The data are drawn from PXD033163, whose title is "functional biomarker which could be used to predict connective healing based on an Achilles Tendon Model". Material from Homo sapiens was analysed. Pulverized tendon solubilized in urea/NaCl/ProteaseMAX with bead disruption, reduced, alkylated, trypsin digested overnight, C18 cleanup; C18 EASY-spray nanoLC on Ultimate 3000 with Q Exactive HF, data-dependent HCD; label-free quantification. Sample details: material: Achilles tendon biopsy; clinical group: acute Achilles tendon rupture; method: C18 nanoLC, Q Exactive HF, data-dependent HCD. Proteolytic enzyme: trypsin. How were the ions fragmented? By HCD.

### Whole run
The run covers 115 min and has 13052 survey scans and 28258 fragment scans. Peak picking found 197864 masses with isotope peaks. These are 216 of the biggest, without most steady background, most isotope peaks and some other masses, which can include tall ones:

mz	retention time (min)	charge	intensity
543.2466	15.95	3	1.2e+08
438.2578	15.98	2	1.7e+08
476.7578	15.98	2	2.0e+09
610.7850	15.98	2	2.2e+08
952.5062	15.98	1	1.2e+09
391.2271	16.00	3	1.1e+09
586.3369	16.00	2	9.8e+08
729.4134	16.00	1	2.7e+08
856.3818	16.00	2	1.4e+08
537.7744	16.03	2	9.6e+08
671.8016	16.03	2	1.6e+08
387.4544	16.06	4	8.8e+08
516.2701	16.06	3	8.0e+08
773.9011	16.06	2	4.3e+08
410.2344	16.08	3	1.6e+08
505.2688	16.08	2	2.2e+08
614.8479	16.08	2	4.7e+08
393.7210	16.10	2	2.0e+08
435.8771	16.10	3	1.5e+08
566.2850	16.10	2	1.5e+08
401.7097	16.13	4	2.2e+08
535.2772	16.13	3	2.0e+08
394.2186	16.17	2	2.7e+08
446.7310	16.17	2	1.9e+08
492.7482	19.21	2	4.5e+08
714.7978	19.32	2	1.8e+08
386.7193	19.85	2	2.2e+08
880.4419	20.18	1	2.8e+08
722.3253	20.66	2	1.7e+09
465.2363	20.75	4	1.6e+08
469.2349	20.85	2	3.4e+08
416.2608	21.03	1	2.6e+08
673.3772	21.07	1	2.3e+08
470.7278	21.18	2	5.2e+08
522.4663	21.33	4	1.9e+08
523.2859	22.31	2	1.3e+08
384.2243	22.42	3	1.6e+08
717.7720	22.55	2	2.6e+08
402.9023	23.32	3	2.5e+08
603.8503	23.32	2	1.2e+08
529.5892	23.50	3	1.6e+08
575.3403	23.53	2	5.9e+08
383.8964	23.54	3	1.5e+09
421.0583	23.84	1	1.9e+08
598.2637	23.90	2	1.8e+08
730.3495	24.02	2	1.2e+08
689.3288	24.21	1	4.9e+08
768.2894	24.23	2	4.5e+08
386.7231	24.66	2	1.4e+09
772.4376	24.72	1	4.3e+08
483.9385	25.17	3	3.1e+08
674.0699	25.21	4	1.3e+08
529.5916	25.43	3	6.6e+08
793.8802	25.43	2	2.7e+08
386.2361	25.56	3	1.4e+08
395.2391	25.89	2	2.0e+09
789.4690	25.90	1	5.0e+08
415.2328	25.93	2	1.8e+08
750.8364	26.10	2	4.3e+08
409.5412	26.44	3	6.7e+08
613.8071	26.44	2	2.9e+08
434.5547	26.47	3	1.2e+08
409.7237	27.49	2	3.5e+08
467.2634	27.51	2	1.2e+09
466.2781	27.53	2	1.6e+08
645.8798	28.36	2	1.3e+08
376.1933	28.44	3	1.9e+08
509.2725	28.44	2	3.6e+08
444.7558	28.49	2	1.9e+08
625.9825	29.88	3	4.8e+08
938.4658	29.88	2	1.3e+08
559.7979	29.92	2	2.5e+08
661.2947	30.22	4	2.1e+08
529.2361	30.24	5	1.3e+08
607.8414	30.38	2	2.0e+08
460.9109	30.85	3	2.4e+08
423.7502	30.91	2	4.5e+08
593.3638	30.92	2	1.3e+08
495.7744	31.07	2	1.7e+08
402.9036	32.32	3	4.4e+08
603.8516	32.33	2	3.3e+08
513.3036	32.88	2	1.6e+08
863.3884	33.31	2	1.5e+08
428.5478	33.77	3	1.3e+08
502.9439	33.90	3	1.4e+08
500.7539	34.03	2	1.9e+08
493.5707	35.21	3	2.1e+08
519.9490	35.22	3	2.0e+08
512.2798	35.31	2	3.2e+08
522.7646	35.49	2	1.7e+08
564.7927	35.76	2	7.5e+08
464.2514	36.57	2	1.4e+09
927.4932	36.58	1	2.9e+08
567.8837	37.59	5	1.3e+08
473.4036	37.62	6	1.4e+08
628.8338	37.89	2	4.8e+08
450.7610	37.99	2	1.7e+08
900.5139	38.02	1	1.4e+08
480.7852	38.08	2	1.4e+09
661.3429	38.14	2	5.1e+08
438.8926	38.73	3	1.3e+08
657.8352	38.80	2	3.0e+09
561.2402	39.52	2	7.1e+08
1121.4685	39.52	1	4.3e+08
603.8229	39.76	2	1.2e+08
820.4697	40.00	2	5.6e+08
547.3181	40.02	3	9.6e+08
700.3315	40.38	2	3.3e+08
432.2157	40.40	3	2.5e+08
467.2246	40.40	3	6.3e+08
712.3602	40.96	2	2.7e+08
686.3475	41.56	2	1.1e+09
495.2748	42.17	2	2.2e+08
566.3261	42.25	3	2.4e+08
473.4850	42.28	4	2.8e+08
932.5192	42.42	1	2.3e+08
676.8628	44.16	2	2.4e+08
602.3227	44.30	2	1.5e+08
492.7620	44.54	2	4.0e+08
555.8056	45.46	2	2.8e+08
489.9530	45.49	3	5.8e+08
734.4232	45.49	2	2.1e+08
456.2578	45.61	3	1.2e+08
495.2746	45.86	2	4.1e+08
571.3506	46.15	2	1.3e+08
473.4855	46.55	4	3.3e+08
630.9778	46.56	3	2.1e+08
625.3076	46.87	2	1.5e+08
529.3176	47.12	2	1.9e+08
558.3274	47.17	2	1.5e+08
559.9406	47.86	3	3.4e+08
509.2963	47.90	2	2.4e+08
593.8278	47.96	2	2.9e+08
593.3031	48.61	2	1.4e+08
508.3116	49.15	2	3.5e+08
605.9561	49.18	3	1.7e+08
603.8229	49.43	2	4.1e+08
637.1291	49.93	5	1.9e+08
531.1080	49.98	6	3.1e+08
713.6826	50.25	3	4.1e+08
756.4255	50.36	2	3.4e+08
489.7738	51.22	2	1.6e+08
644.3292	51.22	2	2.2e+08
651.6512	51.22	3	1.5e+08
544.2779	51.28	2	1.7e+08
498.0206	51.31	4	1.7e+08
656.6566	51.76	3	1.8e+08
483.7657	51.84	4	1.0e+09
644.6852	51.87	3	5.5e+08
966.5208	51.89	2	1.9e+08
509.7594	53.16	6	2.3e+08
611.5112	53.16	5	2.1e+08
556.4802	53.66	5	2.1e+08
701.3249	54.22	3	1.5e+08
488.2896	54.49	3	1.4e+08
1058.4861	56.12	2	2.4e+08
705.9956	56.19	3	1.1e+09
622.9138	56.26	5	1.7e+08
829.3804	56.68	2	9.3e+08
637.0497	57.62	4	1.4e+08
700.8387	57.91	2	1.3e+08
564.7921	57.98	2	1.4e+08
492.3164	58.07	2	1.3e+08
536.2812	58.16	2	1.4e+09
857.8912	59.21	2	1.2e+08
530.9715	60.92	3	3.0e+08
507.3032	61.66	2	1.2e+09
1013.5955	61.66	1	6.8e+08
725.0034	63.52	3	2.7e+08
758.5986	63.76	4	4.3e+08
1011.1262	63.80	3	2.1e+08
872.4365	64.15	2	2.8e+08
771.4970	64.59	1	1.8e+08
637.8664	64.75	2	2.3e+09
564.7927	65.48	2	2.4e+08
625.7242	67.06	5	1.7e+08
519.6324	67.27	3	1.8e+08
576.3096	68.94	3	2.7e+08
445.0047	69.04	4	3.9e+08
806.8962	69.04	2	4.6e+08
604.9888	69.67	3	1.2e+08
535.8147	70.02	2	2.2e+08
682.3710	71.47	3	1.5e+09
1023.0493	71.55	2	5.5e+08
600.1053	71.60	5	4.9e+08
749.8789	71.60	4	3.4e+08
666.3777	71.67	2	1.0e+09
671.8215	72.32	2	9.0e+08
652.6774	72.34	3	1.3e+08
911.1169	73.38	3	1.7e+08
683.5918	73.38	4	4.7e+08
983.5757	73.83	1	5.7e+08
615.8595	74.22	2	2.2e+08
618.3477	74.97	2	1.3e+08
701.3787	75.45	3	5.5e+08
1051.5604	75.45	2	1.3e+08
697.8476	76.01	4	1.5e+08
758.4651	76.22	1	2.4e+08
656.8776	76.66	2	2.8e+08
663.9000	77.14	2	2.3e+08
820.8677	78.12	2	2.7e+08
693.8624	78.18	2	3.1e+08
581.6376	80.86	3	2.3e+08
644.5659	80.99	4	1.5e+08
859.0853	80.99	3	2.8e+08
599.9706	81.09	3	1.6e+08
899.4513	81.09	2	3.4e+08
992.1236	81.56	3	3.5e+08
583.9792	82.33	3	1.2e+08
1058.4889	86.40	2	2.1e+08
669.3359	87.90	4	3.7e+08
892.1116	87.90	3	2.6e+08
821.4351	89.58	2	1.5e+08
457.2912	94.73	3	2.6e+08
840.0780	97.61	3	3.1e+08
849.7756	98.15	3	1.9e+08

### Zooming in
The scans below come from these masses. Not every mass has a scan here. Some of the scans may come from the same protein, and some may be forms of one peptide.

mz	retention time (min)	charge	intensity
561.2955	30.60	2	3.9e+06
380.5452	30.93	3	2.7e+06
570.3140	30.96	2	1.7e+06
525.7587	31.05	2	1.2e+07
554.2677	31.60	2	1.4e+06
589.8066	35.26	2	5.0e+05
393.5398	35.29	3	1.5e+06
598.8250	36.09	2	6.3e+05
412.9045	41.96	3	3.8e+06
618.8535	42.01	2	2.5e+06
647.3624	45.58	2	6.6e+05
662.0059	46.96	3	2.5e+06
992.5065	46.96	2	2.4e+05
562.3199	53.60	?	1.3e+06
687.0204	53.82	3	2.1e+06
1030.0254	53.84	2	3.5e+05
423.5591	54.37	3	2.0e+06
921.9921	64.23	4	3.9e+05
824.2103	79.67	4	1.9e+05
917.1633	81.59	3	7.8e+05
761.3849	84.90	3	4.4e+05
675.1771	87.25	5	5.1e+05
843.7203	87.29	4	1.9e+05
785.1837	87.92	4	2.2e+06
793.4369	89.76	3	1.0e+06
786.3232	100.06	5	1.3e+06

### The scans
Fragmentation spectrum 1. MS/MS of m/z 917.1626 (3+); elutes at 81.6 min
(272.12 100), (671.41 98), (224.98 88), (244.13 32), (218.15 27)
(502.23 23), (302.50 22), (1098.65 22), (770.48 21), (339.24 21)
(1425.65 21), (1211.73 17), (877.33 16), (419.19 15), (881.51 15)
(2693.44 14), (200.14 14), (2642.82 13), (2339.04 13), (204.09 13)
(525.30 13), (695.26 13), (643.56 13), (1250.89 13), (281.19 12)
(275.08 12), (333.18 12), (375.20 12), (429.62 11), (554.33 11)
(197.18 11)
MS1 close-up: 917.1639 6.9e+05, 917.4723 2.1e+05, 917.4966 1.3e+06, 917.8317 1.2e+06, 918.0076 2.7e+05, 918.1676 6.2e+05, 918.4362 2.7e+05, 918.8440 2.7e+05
Call: [Carbamidomethyl]-VDFTLSSERDFALLSLQVPLKDAK
Confidence: 0.40
Could also be: none
Fragment assignments: 200.14 is y2-H2O; 218.15 is y2; 244.13 is a2; 272.12 is b2; 333.18 is y3; 339.24 is int. PLK; 419.19 is b3; 502.23 is b4-H2O; 671.41 is y6; 770.48 is y7; 881.51 is y8-NH3; 1098.65 is y10; 1211.73 is y11; 1425.65 is b12

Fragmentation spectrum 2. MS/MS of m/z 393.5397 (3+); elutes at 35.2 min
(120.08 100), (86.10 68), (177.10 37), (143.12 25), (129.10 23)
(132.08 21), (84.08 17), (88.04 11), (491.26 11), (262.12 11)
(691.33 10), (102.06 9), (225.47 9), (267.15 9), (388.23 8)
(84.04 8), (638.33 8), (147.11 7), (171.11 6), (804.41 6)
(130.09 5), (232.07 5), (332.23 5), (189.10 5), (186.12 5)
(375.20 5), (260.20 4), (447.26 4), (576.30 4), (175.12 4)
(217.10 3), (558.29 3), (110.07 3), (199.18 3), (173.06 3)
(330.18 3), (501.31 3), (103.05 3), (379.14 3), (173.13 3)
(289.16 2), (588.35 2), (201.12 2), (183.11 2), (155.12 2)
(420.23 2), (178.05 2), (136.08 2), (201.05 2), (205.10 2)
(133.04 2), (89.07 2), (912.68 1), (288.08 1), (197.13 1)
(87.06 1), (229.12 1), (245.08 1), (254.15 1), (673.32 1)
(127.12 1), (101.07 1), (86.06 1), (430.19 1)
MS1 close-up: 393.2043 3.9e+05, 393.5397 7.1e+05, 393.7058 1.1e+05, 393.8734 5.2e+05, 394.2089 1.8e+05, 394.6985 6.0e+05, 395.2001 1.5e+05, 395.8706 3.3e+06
Call: [Carbamidomethyl]-FGLLDEDGKK
Confidence: 0.85
Could also be: none
Fragment assignments: 84.04 is imm. E-H2O; 84.08 is imm. K-NH3; 86.10 is imm. L/I; 88.04 is imm. D; 102.06 is imm. E; 120.08 is imm. F; 129.10 is y1-H2O; 130.09 is y1-NH3; 143.12 is int. GL-CO; 147.11 is y1; 171.11 is int. GL; 173.06 is int. DG; 177.10 is a1; 186.12 is int. GK; 201.12 is int. LD-CO; 205.10 is b1; 229.12 is int. LD; 245.08 is int. DE; 262.12 is b2; 332.23 is y3; 375.20 is b3; 430.19 is int. EDGK; 447.26 is y4; 558.29 is y5-H2O; 576.30 is y5; 673.32 is y6-H2O; 691.33 is y6; 804.41 is y7

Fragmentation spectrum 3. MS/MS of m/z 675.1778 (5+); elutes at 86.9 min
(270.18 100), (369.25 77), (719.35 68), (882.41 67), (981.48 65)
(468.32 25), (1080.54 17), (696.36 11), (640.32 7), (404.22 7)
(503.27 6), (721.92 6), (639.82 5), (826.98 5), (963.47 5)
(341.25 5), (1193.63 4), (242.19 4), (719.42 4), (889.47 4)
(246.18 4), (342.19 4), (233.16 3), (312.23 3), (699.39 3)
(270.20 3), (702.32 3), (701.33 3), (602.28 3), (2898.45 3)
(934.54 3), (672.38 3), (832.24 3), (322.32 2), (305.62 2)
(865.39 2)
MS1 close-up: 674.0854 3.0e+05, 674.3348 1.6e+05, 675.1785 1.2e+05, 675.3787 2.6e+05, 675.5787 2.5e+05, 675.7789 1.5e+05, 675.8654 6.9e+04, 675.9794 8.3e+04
Call: ANRPFLVFIREVPLNTIIFMGRVANPC[Carbamidomethyl]VK
Confidence: 0.90
Could also be: none
Fragment assignments: 246.18 is y2; 342.19 is b3; 503.27 is y4; 639.82 is y11^2; 640.32 is y11^2 13C; 672.38 is b11^2; 696.36 is y12^2; 699.39 is b6; 721.92 is b12^2; 826.98 is b14^2; 934.54 is b16^2

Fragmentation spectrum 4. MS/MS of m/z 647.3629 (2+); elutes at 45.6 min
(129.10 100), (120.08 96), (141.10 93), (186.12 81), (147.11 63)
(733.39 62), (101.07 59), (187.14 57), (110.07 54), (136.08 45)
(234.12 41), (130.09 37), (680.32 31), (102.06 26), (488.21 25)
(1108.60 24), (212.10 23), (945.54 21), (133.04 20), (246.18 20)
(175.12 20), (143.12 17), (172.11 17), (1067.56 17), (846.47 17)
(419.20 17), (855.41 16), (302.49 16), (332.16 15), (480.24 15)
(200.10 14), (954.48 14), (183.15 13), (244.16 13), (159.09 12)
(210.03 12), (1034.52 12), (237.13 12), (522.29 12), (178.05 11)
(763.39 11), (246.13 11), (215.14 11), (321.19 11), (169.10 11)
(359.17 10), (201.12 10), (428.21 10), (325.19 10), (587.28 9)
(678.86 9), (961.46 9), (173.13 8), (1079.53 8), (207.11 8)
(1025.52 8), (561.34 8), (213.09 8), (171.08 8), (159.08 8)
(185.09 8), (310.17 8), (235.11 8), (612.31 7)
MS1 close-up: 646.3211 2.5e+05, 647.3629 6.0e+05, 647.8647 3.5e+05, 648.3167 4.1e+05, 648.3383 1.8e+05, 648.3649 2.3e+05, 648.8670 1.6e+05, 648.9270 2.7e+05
Call: [Carbamidomethyl]-KYVLPNFEVK
Confidence: 0.65
Could also be: K[Carbamidomethyl]YVLPNFEVK (confidence 0.25)
Fragment assignments, taking the likeliest candidate: 102.06 is imm. E; 120.08 is imm. F; 129.10 is y1-H2O; 130.09 is y1-NH3; 136.08 is imm. Y; 147.11 is y1; 186.12 is b1; 246.18 is y2; 321.19 is a2; 325.19 is int. LPN; 332.16 is b2-NH3; 359.17 is int. PNF; 488.21 is int. PNFE; 522.29 is y4; 561.34 is b4; 587.28 is int. PNFEV; 733.39 is y6; 846.47 is y7; 945.54 is y8; 1108.60 is y9

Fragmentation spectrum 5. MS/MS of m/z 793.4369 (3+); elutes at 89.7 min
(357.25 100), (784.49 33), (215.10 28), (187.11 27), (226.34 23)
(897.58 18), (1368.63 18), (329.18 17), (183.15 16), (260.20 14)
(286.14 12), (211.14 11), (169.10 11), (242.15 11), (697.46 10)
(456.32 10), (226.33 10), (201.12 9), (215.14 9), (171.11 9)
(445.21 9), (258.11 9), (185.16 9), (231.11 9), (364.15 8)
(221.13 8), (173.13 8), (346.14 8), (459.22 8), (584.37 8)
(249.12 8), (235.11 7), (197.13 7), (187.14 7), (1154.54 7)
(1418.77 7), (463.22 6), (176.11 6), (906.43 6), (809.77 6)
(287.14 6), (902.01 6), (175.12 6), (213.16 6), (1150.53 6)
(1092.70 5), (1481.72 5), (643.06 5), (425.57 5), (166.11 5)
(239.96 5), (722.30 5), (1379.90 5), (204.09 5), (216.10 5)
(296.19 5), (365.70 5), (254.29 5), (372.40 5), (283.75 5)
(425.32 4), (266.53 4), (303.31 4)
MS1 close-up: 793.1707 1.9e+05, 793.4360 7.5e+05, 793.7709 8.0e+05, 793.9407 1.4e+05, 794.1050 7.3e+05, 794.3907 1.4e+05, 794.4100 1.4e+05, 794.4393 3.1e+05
Call: VDFTLSSERDFALLSLQVPLK
Confidence: 0.99
Could also be: none
Fragment assignments: 173.13 is int. LS-CO; 183.15 is int. PL-CO; 187.11 is a2; 187.14 is int. TL-CO; 197.13 is int. VP; 201.12 is int. LS; 211.14 is int. PL; 215.10 is b2; 215.14 is int. TL; 221.13 is int. FT-CO; 231.11 is int. FT-H2O; 242.15 is int. LQ; 249.12 is int. FT; 260.20 is y2; 329.18 is int. SLQ; 346.14 is int. DFT-H2O; 357.25 is y3; 364.15 is int. DFT; 445.21 is b4-H2O; 456.32 is y4; 463.22 is b4; 584.37 is y5; 697.46 is y6; 784.49 is y7; 897.58 is y8; 1150.53 is b10; 1368.63 is b12; 1481.72 is b13

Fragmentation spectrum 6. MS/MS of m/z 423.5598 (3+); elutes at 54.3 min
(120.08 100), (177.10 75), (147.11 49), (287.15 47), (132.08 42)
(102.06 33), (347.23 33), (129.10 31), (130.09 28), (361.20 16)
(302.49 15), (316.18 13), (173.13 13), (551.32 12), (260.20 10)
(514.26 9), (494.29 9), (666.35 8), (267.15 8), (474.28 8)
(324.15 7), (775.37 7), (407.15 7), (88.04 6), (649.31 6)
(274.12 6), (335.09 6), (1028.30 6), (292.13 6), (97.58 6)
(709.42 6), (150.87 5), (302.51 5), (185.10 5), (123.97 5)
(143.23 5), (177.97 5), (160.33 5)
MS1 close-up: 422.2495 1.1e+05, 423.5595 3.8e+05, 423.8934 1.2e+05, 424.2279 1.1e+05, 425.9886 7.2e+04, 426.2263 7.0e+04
Call: [Carbamidomethyl]-FRIEDGFSLK
Confidence: 0.70
Could also be: none
Fragment assignments: 88.04 is imm. D; 102.06 is imm. E; 120.08 is imm. F; 129.10 is y1-H2O; 130.09 is y1-NH3; 147.11 is y1; 177.10 is a1; 260.20 is y2; 274.12 is int. GFS-H2O; 292.13 is int. GFS; 347.23 is y3; 361.20 is b2; 474.28 is b3; 494.29 is y4; 514.26 is int. RIED; 551.32 is y5; 666.35 is y6; 775.37 is b6

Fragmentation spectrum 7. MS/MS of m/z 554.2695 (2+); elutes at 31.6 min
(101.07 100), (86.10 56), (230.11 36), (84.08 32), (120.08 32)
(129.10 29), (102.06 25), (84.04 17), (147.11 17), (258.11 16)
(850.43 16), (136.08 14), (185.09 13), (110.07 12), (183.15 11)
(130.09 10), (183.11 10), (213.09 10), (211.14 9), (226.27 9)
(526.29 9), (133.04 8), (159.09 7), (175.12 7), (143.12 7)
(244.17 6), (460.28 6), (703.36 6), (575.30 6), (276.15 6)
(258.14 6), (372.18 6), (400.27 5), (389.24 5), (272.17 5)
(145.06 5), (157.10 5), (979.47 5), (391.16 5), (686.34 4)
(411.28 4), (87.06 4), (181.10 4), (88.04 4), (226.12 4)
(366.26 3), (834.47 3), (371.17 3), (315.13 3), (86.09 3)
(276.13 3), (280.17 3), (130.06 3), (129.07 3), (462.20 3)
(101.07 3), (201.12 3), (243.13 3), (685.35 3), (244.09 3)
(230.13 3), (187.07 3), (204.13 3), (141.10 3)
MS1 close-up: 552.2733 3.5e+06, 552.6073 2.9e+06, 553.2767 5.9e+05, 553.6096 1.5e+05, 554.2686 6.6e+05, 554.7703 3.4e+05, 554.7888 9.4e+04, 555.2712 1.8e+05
Call: [Carbamidomethyl]-AEFQDALEK
Confidence: 0.85
Could also be: none
Fragment assignments: 84.04 is imm. E-H2O; 84.08 is imm. K-NH3; 86.10 is imm. L/I; 88.04 is imm. D; 101.07 is a1; 102.06 is imm. E; 120.08 is imm. F; 129.07 is b1; 129.10 is y1-H2O; 130.09 is y1-NH3; 147.11 is y1; 187.07 is int. DA; 230.11 is a2; 243.13 is int. LE; 244.09 is int. QD; 258.11 is b2; 258.14 is y2-H2O; 276.13 is int. FQ; 276.15 is y2; 315.13 is int. QDA; 389.24 is y3; 391.16 is int. FQD; 460.28 is y4; 462.20 is int. FQDA; 575.30 is y5; 685.35 is y6-H2O; 686.34 is y6-NH3; 703.36 is y6; 850.43 is y7; 979.47 is y8

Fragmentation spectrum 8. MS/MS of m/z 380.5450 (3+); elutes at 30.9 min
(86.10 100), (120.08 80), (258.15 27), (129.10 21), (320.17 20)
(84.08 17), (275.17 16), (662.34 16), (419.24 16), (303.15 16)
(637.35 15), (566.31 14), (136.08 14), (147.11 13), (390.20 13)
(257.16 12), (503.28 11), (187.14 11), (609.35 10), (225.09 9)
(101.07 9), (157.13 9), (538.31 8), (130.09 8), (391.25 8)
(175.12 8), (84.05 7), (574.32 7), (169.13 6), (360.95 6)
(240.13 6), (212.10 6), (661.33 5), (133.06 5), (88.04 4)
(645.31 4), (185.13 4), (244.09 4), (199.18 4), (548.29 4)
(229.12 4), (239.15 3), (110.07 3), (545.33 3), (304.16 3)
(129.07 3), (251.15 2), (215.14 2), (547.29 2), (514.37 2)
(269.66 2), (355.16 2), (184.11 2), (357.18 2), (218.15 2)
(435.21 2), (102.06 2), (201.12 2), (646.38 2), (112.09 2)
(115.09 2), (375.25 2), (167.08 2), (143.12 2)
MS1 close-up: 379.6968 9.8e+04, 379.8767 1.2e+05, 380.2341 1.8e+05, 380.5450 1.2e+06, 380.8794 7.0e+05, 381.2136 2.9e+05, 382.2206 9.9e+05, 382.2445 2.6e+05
Call: YRVFALDQK
Confidence: 0.99
Could also be: none
Fragment assignments: 84.05 is imm. Q-NH3; 84.08 is imm. K-NH3; 86.10 is imm. L/I; 88.04 is imm. D; 101.07 is imm. Q; 112.09 is imm. R-NH3; 120.08 is imm. F; 129.10 is y1-H2O; 130.09 is y1-NH3; 136.08 is imm. Y; 147.11 is y1; 157.13 is int. AL-CO; 185.13 is int. AL; 201.12 is int. LD-CO; 229.12 is int. LD; 244.09 is int. DQ; 257.16 is y2-H2O; 258.15 is y2-NH3; 275.17 is y2; 303.15 is b2-NH3; 320.17 is b2; 357.18 is int. LDQ; 390.20 is y3; 391.25 is a3; 419.24 is b3; 503.28 is y4; 538.31 is a4; 548.29 is b4-H2O; 566.31 is b4; 574.32 is y5; 609.35 is a5; 637.35 is b5

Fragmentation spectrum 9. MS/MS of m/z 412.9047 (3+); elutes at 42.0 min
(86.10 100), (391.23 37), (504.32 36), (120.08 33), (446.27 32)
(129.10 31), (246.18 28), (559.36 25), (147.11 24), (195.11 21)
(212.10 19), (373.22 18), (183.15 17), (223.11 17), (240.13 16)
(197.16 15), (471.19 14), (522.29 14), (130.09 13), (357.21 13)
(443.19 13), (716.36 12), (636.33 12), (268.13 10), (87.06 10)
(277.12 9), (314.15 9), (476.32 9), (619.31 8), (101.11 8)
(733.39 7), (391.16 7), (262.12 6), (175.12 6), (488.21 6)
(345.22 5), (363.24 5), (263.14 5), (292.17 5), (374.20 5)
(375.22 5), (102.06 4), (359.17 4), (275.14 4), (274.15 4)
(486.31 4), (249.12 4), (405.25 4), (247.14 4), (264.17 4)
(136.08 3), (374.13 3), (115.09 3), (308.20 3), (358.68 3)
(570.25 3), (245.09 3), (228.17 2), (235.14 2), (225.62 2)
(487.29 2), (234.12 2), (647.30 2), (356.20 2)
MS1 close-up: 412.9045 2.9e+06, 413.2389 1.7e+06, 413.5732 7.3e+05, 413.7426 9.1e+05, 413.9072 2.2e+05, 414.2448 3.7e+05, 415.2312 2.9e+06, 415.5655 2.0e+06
Call: KYVLPNFEVK
Confidence: 0.99
Could also be: none
Fragment assignments: 86.10 is imm. L/I; 87.06 is imm. N; 101.11 is a1; 102.06 is imm. E; 120.08 is imm. F; 129.10 is y1-H2O; 130.09 is y1-NH3; 136.08 is imm. Y; 147.11 is y1; 212.10 is int. PN; 228.17 is y2-H2O; 234.12 is int. NF-CO; 235.14 is int. YV-CO; 246.18 is y2; 249.12 is int. FE-CO; 262.12 is int. NF; 263.14 is int. YV; 264.17 is a2; 274.15 is b2-H2O; 275.14 is b2-NH3; 277.12 is int. FE; 292.17 is b2; 357.21 is y3-H2O; 358.68 is y6-NH3^2; 359.17 is int. PNF; 363.24 is a3; 373.22 is b3-H2O; 374.20 is b3-NH3; 375.22 is y3; 391.16 is int. NFE; 391.23 is b3; 476.32 is a4; 486.31 is b4-H2O; 487.29 is b4-NH3; 488.21 is int. PNFE; 504.32 is b4; 522.29 is y4; 619.31 is y5-NH3; 636.33 is y5; 716.36 is y6-NH3; 733.39 is y6

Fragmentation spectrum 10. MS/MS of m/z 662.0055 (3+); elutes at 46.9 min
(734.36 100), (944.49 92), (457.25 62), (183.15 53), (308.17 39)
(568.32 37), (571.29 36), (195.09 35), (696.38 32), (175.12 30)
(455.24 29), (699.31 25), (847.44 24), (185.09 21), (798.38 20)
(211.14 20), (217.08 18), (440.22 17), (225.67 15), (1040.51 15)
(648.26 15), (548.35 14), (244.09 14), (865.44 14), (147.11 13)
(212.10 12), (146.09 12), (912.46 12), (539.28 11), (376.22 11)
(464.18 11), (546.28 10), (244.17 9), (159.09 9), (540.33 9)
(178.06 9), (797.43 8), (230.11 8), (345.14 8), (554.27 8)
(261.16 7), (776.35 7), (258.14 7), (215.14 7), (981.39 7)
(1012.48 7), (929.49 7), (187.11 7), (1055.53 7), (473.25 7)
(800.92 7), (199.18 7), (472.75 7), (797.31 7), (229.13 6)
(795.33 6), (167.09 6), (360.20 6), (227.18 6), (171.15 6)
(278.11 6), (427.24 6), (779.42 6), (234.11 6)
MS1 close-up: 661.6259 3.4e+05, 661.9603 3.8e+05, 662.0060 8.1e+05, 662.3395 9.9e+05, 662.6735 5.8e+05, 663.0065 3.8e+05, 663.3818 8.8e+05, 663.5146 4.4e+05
Call: GHLFLQTDQPIYNPGQR
Confidence: 0.99
Could also be: none
Fragment assignments: 167.09 is a2; 175.12 is y1; 183.15 is int. PI-CO; 195.09 is b2; 211.14 is int. PI; 212.10 is int. NP; 217.08 is int. TD; 229.13 is y4^2; 230.11 is int. QT; 244.09 is int. DQ; 261.16 is int. LF; 278.11 is int. YN; 308.17 is b3; 345.14 is int. QTD; 360.20 is y3; 427.24 is a4; 440.22 is y4-NH3; 455.24 is b4; 457.25 is y4; 472.75 is y8^2; 473.25 is y8^2 13C; 540.33 is a5; 554.27 is y5-NH3; 568.32 is b5; 571.29 is y5; 696.38 is b6; 734.36 is y6; 779.42 is b7-H2O; 797.43 is b7; 847.44 is y7; 912.46 is b8; 944.49 is y8; 1040.51 is b9; 1055.53 is y9-NH3

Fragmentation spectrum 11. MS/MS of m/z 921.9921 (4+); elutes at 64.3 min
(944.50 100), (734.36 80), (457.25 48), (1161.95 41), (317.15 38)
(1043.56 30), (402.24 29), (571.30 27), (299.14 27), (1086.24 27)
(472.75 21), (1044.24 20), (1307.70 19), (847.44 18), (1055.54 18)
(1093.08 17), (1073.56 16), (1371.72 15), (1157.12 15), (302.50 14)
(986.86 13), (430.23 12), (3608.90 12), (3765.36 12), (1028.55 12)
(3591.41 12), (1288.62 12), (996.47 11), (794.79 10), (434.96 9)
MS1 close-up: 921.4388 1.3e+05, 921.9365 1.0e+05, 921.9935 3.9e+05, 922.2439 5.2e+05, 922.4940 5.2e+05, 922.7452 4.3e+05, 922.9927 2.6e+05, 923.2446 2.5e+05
Compared with scan 10, this peptide measures about 1700.94 Da heavier. Recurring here: that scan's y4, y5, y6, y7, y8 and y8^2.
Call: TTNIQGINLLFSSRRGHLFLQTDQPIYNPGQR
Confidence: 0.90
Could also be: none
Fragment assignments: 299.14 is b3-H2O; 317.15 is b3; 402.24 is a4; 430.23 is b4; 457.25 is y4; 472.75 is y8^2; 571.30 is y5; 734.36 is y6; 847.44 is y7; 944.50 is y8; 1055.54 is y9-NH3; 1288.62 is y11; 1371.72 is b13-H2O

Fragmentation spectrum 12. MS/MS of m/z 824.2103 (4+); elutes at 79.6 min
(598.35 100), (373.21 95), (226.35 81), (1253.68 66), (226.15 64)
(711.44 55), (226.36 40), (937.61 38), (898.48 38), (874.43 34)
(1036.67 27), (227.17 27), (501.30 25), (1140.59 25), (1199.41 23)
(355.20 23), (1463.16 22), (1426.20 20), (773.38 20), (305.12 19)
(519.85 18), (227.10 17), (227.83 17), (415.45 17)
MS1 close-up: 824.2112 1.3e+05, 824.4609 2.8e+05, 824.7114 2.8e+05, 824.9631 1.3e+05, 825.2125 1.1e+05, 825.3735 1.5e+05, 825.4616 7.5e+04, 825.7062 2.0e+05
Call: [Carbamidomethyl]-RVAEGTQVLELPFKGDDITMVLILPKPEK
Confidence: 0.30
Could also be: none
Fragment assignments: 226.15 is int. PK; 227.10 is int. PE; 227.17 is int. LI; 355.20 is y3-H2O; 373.21 is y3; 501.30 is y4; 598.35 is y5; 711.44 is y6; 898.48 is b8; 937.61 is y8; 1036.67 is y9; 1140.59 is b10; 1253.68 is b11

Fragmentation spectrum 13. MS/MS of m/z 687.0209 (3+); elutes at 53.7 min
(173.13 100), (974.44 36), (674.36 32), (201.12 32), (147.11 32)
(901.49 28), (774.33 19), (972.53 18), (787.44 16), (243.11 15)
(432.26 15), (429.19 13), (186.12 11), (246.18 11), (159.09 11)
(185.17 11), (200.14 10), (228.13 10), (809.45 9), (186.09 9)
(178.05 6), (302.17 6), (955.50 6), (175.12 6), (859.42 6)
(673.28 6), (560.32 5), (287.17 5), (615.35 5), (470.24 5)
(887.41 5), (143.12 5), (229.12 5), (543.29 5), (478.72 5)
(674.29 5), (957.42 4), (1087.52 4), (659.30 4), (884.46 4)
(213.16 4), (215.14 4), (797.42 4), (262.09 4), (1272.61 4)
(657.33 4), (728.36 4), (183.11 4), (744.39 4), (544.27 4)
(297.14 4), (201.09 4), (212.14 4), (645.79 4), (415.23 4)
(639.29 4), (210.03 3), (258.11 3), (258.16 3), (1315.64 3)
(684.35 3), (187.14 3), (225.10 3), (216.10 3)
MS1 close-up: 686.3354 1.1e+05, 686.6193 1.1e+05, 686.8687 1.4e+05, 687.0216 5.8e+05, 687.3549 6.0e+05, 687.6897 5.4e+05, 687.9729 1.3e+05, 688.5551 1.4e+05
Call: SLTGKQEDDLANINQWVK
Confidence: 0.99
Could also be: none
Fragment assignments: 147.11 is y1; 159.09 is imm. W; 173.13 is a2; 183.11 is b2-H2O; 186.09 is int. AN; 186.12 is int. GK; 187.14 is int. LT-CO; 200.14 is int. NI-CO; 201.12 is b2; 215.14 is int. LT; 228.13 is int. NI; 229.12 is int. DL; 243.11 is int. NQ; 246.18 is y2; 258.11 is int. QE; 287.17 is int. TGK; 302.17 is b3; 415.23 is y3-NH3; 429.19 is int. NQW; 432.26 is y3; 470.24 is int. NINQ; 478.72 is b9-H2O^2; 543.29 is y4-NH3; 544.27 is b10^2; 560.32 is y4; 615.35 is b6; 657.33 is y5-NH3; 674.36 is y5; 684.35 is b13-H2O^2; 744.39 is b7; 787.44 is y6; 859.42 is b8; 884.46 is y7-NH3; 901.49 is y7; 955.50 is y8-NH3; 957.42 is b9-NH3; 972.53 is y8; 974.44 is b9; 1087.52 is b10; 1272.61 is b12

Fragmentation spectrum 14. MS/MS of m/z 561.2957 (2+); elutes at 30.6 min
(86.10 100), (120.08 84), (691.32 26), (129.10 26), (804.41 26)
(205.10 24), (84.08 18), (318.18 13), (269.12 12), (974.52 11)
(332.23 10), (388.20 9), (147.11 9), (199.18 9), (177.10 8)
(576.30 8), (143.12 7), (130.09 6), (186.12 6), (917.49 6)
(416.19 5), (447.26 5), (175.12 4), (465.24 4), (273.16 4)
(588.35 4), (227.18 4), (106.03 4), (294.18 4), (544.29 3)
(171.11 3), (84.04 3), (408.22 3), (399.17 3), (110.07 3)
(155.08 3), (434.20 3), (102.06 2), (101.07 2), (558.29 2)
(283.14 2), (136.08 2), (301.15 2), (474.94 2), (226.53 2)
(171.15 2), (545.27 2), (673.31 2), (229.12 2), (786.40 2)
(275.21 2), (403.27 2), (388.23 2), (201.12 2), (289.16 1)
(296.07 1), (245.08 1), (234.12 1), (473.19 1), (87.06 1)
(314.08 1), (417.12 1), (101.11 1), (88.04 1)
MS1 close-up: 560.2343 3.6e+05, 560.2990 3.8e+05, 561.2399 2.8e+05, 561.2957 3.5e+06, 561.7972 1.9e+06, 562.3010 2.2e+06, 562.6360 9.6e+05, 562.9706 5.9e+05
Relative to scan 2, this peptide measures about 57.02 Da lighter. Shared peaks include that scan's y1, y3, y4, y5, y6 and y7. Shifted by that mass: scan 2's b2 to 205.10, b3 to 318.18.
Call: FGLLDEDGKK
Confidence: 0.99
Could also be: none
Fragment assignments: 84.04 is imm. E-H2O; 84.08 is imm. K-NH3; 86.10 is imm. L/I; 88.04 is imm. D; 101.11 is imm. K; 102.06 is imm. E; 120.08 is imm. F; 129.10 is y1-H2O; 130.09 is y1-NH3; 143.12 is int. GL-CO; 147.11 is y1; 171.11 is int. GL; 177.10 is a2; 186.12 is int. GK; 199.18 is int. LL-CO; 201.12 is int. LD-CO; 205.10 is b2; 227.18 is int. LL; 229.12 is int. LD; 245.08 is int. DE; 275.21 is y2; 301.15 is int. DGK; 318.18 is b3; 332.23 is y3; 417.12 is int. DEDG; 447.26 is y4; 473.19 is int. LDED; 558.29 is y5-H2O; 576.30 is y5; 673.31 is y6-H2O; 691.32 is y6; 786.40 is y7-H2O; 804.41 is y7; 917.49 is y8; 974.52 is y9

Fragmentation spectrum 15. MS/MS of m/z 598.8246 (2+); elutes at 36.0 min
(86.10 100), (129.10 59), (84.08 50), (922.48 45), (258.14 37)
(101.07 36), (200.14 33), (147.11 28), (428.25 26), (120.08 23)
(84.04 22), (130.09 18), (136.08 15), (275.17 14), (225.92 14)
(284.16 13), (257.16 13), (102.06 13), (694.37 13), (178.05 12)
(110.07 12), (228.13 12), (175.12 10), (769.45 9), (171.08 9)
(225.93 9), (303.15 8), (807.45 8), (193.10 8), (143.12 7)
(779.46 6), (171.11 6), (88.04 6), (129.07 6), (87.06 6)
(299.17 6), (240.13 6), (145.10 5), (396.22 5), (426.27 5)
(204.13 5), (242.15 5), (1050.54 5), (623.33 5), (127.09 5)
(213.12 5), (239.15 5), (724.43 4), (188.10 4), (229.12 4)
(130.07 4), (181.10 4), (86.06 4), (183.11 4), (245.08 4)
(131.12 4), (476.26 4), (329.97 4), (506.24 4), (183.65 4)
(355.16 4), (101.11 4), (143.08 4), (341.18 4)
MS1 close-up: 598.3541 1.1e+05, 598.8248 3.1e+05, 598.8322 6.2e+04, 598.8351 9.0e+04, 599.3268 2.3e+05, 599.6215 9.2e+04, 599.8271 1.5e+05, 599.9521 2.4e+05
Call: unknown

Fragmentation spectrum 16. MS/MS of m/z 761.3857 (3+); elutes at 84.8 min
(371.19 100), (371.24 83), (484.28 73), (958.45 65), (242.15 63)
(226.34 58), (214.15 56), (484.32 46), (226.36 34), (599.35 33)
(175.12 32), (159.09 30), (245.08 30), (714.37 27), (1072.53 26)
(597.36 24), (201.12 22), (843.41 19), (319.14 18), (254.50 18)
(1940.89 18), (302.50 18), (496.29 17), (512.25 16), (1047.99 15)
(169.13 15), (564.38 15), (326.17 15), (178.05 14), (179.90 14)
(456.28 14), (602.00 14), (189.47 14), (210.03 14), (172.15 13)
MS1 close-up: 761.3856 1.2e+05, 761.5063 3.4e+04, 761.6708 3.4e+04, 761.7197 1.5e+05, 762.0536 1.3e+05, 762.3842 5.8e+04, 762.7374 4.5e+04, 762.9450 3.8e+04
Call: [Carbamidomethyl]-ALEILQEEDLIDEDDIPVR
Confidence: 0.75
Could also be: none
Fragment assignments: 175.12 is y1; 214.15 is a2; 242.15 is b2; 245.08 is int. ED; 326.17 is int. DIP; 371.19 is b3; 371.24 is y3; 456.28 is a4; 484.28 is b4; 484.32 is y4; 597.36 is b5; 599.35 is y5; 714.37 is y6; 958.45 is y8

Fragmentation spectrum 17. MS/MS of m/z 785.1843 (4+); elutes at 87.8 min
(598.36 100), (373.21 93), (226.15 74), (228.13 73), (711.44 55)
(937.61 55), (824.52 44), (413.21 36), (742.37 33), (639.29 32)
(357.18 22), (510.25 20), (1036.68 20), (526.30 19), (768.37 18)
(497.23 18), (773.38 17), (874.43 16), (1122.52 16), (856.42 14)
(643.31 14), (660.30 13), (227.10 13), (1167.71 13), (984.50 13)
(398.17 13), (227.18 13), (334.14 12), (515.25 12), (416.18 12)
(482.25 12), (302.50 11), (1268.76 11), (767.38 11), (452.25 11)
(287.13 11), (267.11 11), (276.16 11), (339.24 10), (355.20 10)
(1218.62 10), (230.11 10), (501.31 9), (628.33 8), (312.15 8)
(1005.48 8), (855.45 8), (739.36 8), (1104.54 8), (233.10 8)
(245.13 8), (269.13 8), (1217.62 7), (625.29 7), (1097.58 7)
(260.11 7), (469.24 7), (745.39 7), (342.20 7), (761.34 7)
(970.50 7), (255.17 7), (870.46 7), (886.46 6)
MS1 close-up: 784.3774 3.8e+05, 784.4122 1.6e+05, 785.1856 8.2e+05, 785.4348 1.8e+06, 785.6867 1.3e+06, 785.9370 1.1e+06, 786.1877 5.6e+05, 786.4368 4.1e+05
Call: [Carbamidomethyl]-VAEGTQVLELPFKGDDITMVLILPKPEK
Confidence: 0.75
Could also be: none
Fragment assignments: 226.15 is int. PK; 227.10 is int. PE; 227.18 is int. LI; 228.13 is b2; 230.11 is int. TQ; 233.10 is int. TM; 245.13 is int. PF; 269.13 is int. GTQ-H2O; 276.16 is y2; 287.13 is int. GTQ; 339.24 is int. LPK; 342.20 is int. VLE; 355.20 is y3-H2O; 357.18 is b3; 373.21 is y3; 416.18 is int. EGTQ; 452.25 is int. PKPE; 497.23 is b5-H2O; 501.31 is y4; 515.25 is b5; 598.36 is y5; 625.29 is b6-H2O; 643.31 is b6; 660.30 is int. PFKGDD; 711.44 is y6; 742.37 is b7; 824.52 is y7; 855.45 is b8; 937.61 is y8; 984.50 is b9; 1036.68 is y9; 1097.58 is b10; 1167.71 is y10; 1268.76 is y11

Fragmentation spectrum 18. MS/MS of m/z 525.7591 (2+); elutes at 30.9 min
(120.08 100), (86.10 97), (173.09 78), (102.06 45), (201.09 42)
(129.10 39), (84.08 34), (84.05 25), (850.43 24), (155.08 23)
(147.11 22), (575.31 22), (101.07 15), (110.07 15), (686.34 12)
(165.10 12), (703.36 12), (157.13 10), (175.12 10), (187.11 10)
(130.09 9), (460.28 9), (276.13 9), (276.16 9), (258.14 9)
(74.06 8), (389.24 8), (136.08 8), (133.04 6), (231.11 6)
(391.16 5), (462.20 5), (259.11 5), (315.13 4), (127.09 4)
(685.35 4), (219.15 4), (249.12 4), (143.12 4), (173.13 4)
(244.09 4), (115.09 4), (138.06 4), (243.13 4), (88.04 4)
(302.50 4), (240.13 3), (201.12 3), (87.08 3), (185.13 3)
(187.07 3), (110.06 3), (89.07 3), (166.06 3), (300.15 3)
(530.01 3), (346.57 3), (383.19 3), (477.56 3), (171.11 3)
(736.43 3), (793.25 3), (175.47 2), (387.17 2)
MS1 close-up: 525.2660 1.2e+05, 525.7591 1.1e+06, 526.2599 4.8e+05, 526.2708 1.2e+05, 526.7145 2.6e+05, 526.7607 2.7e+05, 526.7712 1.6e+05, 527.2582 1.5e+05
Against scan 7, this peptide measures about 57.02 Da lighter. Shared peaks include scan 7's y1, y2, y3, y4, y5, y6 and y7. Moved by the same mass: scan 7's b2 to 201.09.
Call: AEFQDALEK
Confidence: 0.99
Could also be: none
Fragment assignments: 84.05 is imm. E-H2O; 84.08 is imm. K-NH3; 86.10 is imm. L/I; 88.04 is imm. D; 101.07 is imm. Q; 102.06 is imm. E; 120.08 is imm. F; 129.10 is y1-H2O; 130.09 is y1-NH3; 147.11 is y1; 157.13 is int. AL-CO; 173.09 is a2; 185.13 is int. AL; 187.07 is int. DA; 201.09 is b2; 243.13 is int. LE; 244.09 is int. QD; 258.14 is y2-H2O; 276.13 is int. FQ; 276.16 is y2; 300.15 is int. DAL; 315.13 is int. QDA; 389.24 is y3; 391.16 is int. FQD; 460.28 is y4; 462.20 is int. FQDA; 575.31 is y5; 685.35 is y6-H2O; 686.34 is y6-NH3; 703.36 is y6; 850.43 is y7

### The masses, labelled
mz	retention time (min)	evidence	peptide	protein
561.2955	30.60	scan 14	FGLLDEDGKK	C4B (or a close relative)
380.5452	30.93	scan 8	YRVFALDQK	C4B (or a close relative)
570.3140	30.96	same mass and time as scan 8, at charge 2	YRVFALDQK	C4B (or a close relative)
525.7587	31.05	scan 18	AEFQDALEK	C4B (or a close relative)
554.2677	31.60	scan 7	[Carbamidomethyl]-AEFQDALEK	C4B (or a close relative)
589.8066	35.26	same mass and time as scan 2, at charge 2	[Carbamidomethyl]-FGLLDEDGKK	C4B (or a close relative)
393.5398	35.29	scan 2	[Carbamidomethyl]-FGLLDEDGKK	C4B (or a close relative)
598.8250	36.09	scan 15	unlabelled	-
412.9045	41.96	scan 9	KYVLPNFEVK	C4B (or a close relative)
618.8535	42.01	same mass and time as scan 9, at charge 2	KYVLPNFEVK	C4B (or a close relative)
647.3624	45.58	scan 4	[Carbamidomethyl]-KYVLPNFEVK (site uncertain)	C4B (or a close relative)
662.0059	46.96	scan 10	GHLFLQTDQPIYNPGQR	C4B (or a close relative)
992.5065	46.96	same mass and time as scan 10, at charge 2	GHLFLQTDQPIYNPGQR	C4B (or a close relative)
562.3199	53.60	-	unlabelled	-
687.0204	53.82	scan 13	SLTGKQEDDLANINQWVK	SERPINF2
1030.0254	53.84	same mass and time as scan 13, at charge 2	SLTGKQEDDLANINQWVK	SERPINF2
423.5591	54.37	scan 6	[Carbamidomethyl]-FRIEDGFSLK (uncertain)	SERPINC1, if the peptide is right
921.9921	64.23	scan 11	TTNIQGINLLFSSRRGHLFLQTDQPIYNPGQR	C4B (or a close relative)
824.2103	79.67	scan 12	[Carbamidomethyl]-RVAEGTQVLELPFKGDDITMVLILPKPEK (only a guess)	SERPINC1, if the peptide is right
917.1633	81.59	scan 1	[Carbamidomethyl]-VDFTLSSERDFALLSLQVPLKDAK (only a guess)	C4B (or a close relative), if the peptide is right
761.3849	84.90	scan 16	[Carbamidomethyl]-ALEILQEEDLIDEDDIPVR (uncertain)	C4B (or a close relative), if the peptide is right
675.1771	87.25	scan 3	ANRPFLVFIREVPLNTIIFMGRVANPC[Carbamidomethyl]VK	SERPINC1
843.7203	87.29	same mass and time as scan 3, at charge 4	ANRPFLVFIREVPLNTIIFMGRVANPC[Carbamidomethyl]VK	SERPINC1
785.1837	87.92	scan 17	[Carbamidomethyl]-VAEGTQVLELPFKGDDITMVLILPKPEK (uncertain)	SERPINC1, if the peptide is right
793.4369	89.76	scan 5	VDFTLSSERDFALLSLQVPLK	C4B (or a close relative)
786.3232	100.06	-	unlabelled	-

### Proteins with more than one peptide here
- Scans 2, 4, 5, 7, 8, 9, 10, 11, 14 and 18: 7 peptides of Complement C4-B (C4B, P0C0L5). These scans cover residues 72-92, 124-155, 158-166, 235-244, 284-293 and 317-325 of its 1744 residues. Each could also come from a close relative. Scans 1 and 16 may belong here too.